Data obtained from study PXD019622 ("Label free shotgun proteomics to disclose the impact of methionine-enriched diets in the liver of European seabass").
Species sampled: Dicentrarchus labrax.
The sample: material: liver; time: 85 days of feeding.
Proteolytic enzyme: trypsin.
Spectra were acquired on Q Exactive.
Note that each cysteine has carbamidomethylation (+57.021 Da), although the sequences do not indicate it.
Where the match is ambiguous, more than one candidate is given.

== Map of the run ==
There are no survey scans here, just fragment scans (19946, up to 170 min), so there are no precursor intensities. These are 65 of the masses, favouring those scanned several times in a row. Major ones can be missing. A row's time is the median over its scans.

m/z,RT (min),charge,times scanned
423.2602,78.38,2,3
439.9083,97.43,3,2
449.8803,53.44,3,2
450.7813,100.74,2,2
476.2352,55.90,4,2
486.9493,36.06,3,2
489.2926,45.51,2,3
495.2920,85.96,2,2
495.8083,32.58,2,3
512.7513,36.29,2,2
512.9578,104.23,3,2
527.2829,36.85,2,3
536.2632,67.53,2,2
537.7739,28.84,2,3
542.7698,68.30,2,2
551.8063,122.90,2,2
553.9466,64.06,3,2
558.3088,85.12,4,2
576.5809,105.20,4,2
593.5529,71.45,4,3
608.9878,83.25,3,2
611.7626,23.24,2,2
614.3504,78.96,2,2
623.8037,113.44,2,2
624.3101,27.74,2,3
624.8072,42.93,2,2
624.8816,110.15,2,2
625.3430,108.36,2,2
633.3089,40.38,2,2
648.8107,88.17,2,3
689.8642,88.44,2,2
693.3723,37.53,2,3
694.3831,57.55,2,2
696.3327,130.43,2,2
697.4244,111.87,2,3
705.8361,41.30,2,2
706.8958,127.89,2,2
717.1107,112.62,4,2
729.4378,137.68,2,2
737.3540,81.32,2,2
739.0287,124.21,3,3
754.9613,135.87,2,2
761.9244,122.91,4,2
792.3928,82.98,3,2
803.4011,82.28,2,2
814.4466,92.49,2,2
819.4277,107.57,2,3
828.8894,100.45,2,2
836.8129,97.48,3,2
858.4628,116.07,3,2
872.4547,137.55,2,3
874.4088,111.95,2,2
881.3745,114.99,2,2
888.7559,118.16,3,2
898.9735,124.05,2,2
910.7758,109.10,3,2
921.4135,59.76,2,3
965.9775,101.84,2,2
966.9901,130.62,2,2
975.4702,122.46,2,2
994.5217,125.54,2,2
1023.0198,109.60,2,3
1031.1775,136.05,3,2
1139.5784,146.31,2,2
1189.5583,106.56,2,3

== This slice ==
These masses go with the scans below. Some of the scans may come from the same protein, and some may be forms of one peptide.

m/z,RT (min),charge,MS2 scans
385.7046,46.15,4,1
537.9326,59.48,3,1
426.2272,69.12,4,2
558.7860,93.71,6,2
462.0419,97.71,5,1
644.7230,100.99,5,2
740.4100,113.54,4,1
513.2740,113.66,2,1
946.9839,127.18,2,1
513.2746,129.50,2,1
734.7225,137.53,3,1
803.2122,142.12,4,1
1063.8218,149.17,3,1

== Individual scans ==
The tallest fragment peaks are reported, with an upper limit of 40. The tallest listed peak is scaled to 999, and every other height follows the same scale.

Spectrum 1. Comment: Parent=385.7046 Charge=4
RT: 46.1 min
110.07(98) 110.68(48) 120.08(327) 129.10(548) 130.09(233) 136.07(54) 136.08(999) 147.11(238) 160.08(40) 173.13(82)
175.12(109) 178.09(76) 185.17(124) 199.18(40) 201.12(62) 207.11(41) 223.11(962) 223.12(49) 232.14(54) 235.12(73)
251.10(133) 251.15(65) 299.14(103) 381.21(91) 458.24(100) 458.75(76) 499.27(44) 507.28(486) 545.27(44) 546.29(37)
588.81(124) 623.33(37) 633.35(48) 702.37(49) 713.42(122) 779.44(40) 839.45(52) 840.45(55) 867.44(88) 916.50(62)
Fragment matches: y1 147.11, y3 381.21, y5 623.33, y6 779.44, y7 916.50, y7(2+) 458.75, y8(2+) 507.28, y9(2+) 588.81, b2 201.12, y1-18 129.10, y1-17 130.09, a2 173.13, int. SY-28 223.11, int. PH 235.12, int. SY 251.10, int. PHRLE 633.35, immonium H 110.07, immonium F 120.08, immonium Y 136.08
Shortlist:
1. LSYYPHRLESFK - 99%

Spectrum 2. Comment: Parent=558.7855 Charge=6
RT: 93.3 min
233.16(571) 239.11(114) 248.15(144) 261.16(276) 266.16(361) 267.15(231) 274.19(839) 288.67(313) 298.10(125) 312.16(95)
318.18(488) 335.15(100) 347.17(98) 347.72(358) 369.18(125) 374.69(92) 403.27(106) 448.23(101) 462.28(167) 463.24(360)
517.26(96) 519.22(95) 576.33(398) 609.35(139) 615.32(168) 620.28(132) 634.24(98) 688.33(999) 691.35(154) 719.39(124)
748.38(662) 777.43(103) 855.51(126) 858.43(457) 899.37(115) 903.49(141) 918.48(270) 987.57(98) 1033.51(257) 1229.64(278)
Fragment matches: y3 463.24, y4 576.33, y4(2+) 288.67, y5 691.35, y6 748.38, y6(2+) 374.69, y8 918.48, y9 1033.51, y9(2+) 517.26, y11 1229.64, y11(2+) 615.32, b2 266.16, b4 462.28, b2-18 248.15, int. PVD 312.16, int. PVDG 369.18
Shortlist:
1. HKPVLFFLTHGESSAGLCHPVDGIGDICRK - 90%

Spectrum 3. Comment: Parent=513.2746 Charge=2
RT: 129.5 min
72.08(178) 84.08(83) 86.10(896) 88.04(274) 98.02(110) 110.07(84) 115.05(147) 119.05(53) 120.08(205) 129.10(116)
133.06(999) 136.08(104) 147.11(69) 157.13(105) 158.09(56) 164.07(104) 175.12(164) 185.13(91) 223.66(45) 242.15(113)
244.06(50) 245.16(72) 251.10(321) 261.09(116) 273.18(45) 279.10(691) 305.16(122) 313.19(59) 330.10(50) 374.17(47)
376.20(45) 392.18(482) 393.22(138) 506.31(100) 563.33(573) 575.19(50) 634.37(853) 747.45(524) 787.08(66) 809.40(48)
Fragment matches: y1 175.12, y5 634.37, y6 747.45, b2 279.10, b3 392.18, y1-17 158.09, y2-17 305.16, b2-18 261.09, b3-18 374.17, a2 251.10, int. PKS 313.19, immonium K-17 84.08, immonium L/I 86.10, immonium D 88.04, immonium F 120.08, immonium Y 136.08
Shortlist:
1. YDLPKSFR - 90%

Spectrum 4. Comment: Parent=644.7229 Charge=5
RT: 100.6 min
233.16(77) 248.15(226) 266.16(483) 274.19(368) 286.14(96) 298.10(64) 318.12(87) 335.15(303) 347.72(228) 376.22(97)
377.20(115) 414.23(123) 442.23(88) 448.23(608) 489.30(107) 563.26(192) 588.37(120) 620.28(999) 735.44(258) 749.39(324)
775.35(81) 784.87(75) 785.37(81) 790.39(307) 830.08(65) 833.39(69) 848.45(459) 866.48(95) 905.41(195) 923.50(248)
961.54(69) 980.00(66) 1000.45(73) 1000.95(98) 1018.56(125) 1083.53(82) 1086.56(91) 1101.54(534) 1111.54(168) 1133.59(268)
Compared with scan 2, the neutral mass is about 128.09 Da lighter. Recurring here: that scan's b2. Moved by the same mass: that scan's y3 to 335.15 (y2 here), y4 to 448.23 (y3 here), y5 to 563.26 (y4 here), y6 to 620.28 (y5 here), y8 to 790.39 (y7 here).
Fragment matches: y2 335.15, y3 448.23, y4 563.26, y5 620.28, y7 790.39, y8 905.41, y10 1101.54, y14(2+) 784.87, y19(2+) 1000.45, y23(3+) 833.39, b2 266.16, y2-17 318.12, y10-18 1083.53, b2-18 248.15, int. DGI 286.14, int. CH 298.10, y14(2+)+i 785.37, y19(2+)+i 1000.95
Shortlist:
1. HKPVLFFLTHGESSAGLCHPVDGIGDICR - 90%

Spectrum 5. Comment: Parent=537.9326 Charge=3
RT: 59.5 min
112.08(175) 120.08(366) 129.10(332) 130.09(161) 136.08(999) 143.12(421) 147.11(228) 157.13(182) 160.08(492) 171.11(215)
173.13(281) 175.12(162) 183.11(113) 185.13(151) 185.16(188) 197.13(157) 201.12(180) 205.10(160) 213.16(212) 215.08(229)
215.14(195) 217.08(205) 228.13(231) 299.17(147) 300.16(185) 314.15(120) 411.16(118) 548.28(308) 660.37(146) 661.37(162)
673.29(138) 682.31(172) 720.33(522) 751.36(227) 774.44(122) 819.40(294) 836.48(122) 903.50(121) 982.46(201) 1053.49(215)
Fragment matches: y1 147.11, y4 548.28, y6 720.33, y7 819.40, y8 982.46, y9 1053.49, y1-18 129.10, y1-17 130.09, b2-18 215.08, b3-18 314.15, a2 205.10, int. VQA 299.17, int. GDTH 411.16, immonium Y 136.08
Shortlist:
1. MTVVQAYVGDTHYK - 90%

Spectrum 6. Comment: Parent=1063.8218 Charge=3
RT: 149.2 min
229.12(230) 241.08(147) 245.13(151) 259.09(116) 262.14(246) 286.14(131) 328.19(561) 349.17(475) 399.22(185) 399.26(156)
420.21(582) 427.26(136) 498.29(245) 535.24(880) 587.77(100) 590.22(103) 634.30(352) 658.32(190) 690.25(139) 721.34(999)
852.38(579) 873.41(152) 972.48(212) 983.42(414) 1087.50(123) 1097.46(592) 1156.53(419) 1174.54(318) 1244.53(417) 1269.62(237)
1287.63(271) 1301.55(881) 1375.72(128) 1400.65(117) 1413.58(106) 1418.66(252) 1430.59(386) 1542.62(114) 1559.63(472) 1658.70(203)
Fragment matches: y2 262.14, y3 349.17, y4 420.21, y5 535.24, y6 634.30, y7 721.34, y8 852.38, y9 983.42, y10 1097.46, y11 1244.53, y12 1301.55, y13 1430.59, y14 1559.63, y15 1658.70, b3 328.19, b4 427.26, b5 498.29, b6 658.32, b9 873.41, b10 972.48, b11 1087.50, b12 1174.54, b13 1287.63, b14 1418.66, y14-17 1542.62, b12-18 1156.53, b13-18 1269.62, b14-18 1400.65, a4 399.26, int. LD 229.12, int. EE-18 241.08, int. IM 245.13, int. EE 259.09, int. DVA 286.14, int. LDVA 399.22
Shortlist:
1. VLDVACGTGVDSIMLVEEGFNMMSVDASDK - 99%

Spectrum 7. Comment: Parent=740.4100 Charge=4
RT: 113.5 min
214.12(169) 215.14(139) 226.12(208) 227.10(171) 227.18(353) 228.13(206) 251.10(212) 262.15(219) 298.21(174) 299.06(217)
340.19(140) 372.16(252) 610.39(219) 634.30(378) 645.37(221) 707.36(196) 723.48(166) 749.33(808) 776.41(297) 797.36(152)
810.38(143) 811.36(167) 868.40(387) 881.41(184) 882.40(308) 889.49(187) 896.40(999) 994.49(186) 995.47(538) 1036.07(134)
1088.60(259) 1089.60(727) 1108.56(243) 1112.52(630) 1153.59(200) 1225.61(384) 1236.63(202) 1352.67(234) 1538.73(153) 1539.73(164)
Fragment matches: y5 645.37, y6 776.41, y7 889.49, y8(3+) 340.19, y12 1538.73, y19(2+) 1153.59, b2 227.18, b3 298.21, y12+i 1539.73
Shortlist:
1. ILAVGAKPIIGHLHPEMYEIMNDIKR - 90%

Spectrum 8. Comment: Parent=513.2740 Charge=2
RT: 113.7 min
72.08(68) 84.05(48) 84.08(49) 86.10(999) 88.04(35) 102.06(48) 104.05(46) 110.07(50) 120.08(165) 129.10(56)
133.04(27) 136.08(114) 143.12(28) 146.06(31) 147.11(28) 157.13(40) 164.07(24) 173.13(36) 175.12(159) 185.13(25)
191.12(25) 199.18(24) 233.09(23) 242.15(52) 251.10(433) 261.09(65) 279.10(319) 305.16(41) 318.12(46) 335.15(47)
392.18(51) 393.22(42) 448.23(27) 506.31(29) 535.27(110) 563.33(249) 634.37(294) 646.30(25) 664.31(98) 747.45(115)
The same precursor as scan 3, but 16 min earlier. Recurring here: that scan's b2, b3, y1, y5 and y6.
Fragment matches: y1 175.12, y5 634.37, y6 747.45, b2 279.10, b3 392.18, y2-17 305.16, b2-18 261.09, a2 251.10, immonium K-17 84.08, immonium L/I 86.10, immonium D 88.04, immonium F 120.08, immonium Y 136.08
Shortlist:
1. YDLPKSFR - 90%

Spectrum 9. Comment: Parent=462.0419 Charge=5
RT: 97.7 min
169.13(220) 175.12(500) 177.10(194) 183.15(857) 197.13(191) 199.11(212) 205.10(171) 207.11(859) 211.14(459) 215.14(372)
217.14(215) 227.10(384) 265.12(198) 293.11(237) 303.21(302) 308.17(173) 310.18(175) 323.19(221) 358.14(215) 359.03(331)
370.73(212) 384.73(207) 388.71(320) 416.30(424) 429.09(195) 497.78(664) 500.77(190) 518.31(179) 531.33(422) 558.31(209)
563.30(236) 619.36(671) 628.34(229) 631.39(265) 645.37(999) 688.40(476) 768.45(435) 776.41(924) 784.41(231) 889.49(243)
Compared with scan 7, this peptide measures about 652.44 Da lighter. The peaks in common include scan 7's y5, y6 and y7.
Fragment matches: y1 175.12, y2 303.21, y3 416.30, y4 531.33, y5 645.37, y5(2+) 323.19, y6 776.41, y6(2+) 388.71, y7 889.49, b2 211.14, b5 518.31, b6 631.39, b7 768.45, b7(2+) 384.73, b9(2+) 497.78, b10(2+) 563.30, y5-17 628.34, y8-18(2+) 500.77, a2 183.15, int. PE-28 199.11, int. PE 227.10, int. YE-28 265.12, int. YE 293.11, int. IGH 308.17, int. PEM 358.14
Shortlist:
1. PIIGHLHPEMYEIMNDIKR - 99%

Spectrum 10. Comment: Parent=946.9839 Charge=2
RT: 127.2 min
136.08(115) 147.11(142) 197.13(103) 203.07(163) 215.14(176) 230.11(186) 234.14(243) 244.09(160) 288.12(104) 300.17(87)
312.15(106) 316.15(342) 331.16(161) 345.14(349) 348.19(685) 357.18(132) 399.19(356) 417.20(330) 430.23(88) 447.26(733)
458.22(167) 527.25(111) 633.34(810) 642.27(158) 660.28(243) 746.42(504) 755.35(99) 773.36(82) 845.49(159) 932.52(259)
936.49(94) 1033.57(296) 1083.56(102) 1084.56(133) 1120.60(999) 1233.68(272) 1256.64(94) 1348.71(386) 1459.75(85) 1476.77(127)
Fragment matches: y1 147.11, y2 234.14, y3 348.19, y4 447.26, y5 633.34, y6 746.42, y7 845.49, y8 932.52, y9 1033.57, y10 1120.60, y11 1233.68, y12 1348.71, y13 1476.77, b2 203.07, b3 316.15, b4 417.20, b6 660.28, b7 773.36, y3-17 331.16, y4-17 430.23, y13-17 1459.75, b4-18 399.19, b5-18 527.25, b6-18 642.27, b7-18 755.35, int. LT-18 197.13, int. LT 215.14, int. TQ 230.11, int. QD 244.09, int. LW 300.17, int. TQD 345.14, int. QDI 357.18, int. DLTQ 458.22
Shortlist:
1. SDLTQDISTSVLWVNSK - 99%

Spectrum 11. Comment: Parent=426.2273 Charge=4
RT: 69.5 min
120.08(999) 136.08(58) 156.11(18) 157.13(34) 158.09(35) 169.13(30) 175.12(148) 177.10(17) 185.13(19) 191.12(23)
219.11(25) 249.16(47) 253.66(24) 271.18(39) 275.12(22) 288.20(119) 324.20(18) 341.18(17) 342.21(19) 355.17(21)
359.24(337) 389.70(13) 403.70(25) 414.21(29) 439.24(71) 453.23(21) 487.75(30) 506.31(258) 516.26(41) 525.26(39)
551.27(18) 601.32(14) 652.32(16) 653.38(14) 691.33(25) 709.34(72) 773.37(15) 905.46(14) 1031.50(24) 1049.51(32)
Fragment matches: y1 175.12, y2 288.20, y3 359.24, y4 506.31, y4(2+) 253.66, y5 653.38, b3 414.21, b4 551.27, b5 652.32, b6 709.34, b6(2+) 355.17, b7(2+) 403.70, b8 905.46, b8(2+) 453.23, b10 1049.51, b10(2+) 525.26, y1-17 158.09, y2-17 271.18, y3-17 342.21, b6-18 691.33, b9-18(2+) 487.75, b10-18 1031.50, b10-18(2+) 516.26, a2 249.16, int. AL-28 157.13, int. AL 185.13, int. FA-28 191.12, int. FA 219.11, int. HH 275.12, int. GPVS 341.18, immonium F 120.08, immonium Y 136.08
Shortlist:
1. LYHHTGPVSGFFALR - 99%

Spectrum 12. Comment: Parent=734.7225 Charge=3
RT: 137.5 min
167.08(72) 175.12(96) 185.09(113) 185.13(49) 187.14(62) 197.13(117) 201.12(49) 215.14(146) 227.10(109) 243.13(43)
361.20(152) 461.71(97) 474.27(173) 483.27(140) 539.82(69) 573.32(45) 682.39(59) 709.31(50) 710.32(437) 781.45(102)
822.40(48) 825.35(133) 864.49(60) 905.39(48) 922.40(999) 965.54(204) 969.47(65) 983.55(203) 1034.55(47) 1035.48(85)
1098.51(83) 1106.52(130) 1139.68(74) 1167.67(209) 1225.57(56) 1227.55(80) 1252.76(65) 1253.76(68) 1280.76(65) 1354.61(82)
Fragment matches: y1 175.12, y2 361.20, y5 710.32, y6 825.35, y7 922.40, y7(2+) 461.71, y8 1035.48, y9 1106.52, b6 682.39, b7 781.45, b9 983.55, b11 1167.67, b12 1280.76, b8-18 864.49, b9-18 965.54, b9-18(2+) 483.27, b10-18(2+) 539.82, a2 201.12, a11 1139.68, a12 1252.76, int. PS-18 167.08, int. PS 185.09, int. IA 185.13, int. TI-28 187.14, int. TI-18 197.13, int. TI 215.14, a12+i 1253.76
Shortlist:
1. DLRLPSVTTIAIPDGYEWR - 99%

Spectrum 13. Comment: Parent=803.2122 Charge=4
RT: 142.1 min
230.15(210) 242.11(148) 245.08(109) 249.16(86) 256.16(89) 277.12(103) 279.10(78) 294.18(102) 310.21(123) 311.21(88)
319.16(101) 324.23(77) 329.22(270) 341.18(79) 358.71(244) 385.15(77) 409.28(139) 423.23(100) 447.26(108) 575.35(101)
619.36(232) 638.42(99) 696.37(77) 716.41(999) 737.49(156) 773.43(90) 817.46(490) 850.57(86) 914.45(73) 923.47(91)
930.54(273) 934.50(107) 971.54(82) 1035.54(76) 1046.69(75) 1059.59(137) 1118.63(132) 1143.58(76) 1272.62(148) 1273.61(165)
Fragment matches: y3 423.23, y5 619.36, y6 716.41, y6(2+) 358.71, y7 817.46, y8 930.54, y9 1059.59, b2 230.15, b3 329.22, b6 638.42, b7 737.49, b8 850.57, b3-18 311.21, int. FE 277.12, int. PPV 294.18, int. VPL 310.21, int. VPLV 409.28
Shortlist:
1. TKVPLVVLKPSVLPSMSLGGFEITPPVTFR - 90%

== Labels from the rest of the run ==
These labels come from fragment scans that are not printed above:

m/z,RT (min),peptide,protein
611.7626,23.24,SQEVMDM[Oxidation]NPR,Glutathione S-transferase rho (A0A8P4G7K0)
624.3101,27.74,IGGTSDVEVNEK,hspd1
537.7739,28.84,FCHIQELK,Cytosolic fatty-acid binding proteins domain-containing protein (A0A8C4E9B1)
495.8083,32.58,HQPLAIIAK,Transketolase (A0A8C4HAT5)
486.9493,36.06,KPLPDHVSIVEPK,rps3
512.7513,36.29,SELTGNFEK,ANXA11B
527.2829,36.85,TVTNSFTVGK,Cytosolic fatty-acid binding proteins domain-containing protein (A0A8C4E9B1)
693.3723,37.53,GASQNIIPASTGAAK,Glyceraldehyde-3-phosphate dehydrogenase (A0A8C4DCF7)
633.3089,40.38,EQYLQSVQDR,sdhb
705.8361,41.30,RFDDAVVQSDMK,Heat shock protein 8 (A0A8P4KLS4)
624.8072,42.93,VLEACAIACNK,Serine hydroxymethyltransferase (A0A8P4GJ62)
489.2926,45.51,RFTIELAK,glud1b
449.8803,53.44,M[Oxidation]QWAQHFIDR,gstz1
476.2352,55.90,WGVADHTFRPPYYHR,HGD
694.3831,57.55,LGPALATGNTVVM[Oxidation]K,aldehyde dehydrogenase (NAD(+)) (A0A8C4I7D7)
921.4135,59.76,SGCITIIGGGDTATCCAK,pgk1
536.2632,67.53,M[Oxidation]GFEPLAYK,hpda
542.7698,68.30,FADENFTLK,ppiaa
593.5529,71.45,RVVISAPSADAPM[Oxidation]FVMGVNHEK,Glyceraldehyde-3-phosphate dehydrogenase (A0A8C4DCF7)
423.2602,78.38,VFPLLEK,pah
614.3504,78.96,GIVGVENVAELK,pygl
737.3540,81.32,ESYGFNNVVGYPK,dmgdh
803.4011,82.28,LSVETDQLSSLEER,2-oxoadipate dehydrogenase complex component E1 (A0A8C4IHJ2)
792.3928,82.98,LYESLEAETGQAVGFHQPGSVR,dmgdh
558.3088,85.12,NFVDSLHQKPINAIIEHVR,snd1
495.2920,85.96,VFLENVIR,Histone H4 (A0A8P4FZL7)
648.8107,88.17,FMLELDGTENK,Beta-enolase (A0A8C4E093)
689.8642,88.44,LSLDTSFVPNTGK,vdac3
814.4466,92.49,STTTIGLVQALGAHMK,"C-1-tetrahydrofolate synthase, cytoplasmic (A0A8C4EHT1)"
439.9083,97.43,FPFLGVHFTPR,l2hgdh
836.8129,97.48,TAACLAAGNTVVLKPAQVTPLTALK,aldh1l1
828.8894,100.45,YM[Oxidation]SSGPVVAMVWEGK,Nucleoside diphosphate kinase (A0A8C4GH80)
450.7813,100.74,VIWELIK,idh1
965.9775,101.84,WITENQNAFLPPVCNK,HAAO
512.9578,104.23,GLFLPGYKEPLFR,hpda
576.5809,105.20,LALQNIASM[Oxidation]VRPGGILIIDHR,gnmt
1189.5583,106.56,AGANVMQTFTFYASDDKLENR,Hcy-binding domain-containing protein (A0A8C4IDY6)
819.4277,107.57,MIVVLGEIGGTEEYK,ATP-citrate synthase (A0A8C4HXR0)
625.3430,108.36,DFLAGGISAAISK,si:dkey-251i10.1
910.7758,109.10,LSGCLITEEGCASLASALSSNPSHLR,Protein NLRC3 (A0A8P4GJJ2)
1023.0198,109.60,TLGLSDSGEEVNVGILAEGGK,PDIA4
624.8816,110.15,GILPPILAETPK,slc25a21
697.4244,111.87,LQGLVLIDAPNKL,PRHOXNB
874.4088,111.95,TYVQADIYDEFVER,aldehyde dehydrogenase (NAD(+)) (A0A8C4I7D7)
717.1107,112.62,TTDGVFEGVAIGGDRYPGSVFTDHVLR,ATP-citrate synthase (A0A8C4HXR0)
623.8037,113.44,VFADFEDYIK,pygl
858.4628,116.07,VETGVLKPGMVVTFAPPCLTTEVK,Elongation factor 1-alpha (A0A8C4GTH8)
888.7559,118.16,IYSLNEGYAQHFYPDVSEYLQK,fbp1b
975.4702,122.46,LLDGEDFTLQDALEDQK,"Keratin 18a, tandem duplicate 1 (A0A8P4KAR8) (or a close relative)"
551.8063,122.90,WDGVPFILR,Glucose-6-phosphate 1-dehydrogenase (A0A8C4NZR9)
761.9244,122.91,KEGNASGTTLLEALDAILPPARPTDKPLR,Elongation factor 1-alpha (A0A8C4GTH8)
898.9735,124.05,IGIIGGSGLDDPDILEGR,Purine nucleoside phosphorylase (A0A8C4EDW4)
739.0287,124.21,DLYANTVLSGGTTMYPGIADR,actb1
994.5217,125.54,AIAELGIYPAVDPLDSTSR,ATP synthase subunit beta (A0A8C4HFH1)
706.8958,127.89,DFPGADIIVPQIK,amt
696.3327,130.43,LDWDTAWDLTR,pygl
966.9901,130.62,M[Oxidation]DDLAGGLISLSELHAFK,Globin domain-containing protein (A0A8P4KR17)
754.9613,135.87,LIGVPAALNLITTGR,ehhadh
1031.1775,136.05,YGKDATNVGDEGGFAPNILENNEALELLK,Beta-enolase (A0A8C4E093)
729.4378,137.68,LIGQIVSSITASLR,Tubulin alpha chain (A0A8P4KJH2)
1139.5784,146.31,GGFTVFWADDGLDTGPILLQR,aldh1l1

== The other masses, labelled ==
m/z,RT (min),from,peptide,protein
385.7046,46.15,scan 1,LSYYPHRLESFK,gnmt
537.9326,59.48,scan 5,MTVVQAYVGDTHYK,Calcium-transporting ATPase (A0A8C4IHK8)
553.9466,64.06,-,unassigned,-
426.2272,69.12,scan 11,LYHHTGPVSGFFALR,Alanine--glyoxylate aminotransferase (A0A8C4EA06)
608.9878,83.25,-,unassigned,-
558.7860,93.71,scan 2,HKPVLFFLTHGESSAGLCHPVDGIGDICRK,Alanine--glyoxylate aminotransferase (A0A8C4EA06)
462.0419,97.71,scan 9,PIIGHLHPEMYEIMNDIKR,Alanine--glyoxylate aminotransferase (A0A8C4EA06)
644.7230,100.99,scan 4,HKPVLFFLTHGESSAGLCHPVDGIGDICR,Alanine--glyoxylate aminotransferase (A0A8C4EA06)
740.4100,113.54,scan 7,ILAVGAKPIIGHLHPEMYEIMNDIKR,Alanine--glyoxylate aminotransferase (A0A8C4EA06)
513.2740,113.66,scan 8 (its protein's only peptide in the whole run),YDLPKSFR,tmem147 (rests on one peptide)
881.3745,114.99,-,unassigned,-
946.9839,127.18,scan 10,SDLTQDISTSVLWVNSK,gnmt
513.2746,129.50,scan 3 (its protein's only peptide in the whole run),YDLPKSFR,tmem147 (rests on one peptide)
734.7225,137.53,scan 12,DLRLPSVTTIAIPDGYEWR,Alanine--glyoxylate aminotransferase (A0A8C4EA06)
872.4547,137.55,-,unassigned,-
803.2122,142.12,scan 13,TKVPLVVLKPSVLPSMSLGGFEITPPVTFR,npm1b
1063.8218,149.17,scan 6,VLDVACGTGVDSIMLVEEGFNMMSVDASDK,gnmt

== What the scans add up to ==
- Scans 1, 6 and 10: 3 peptides of Glycine N-methyltransferase (gnmt, A0A8P4JUS2). These scans cover residues 70-99, 207-223 and 251-262 of its 303 residues.
- Scans 2, 4, 7, 9, 11 and 12: 6 peptides of Alanine--glyoxylate aminotransferase (A0A8C4EA06). These scans cover residues 74-99, 183-212, 297-311 and 353-371 of its 430 residues.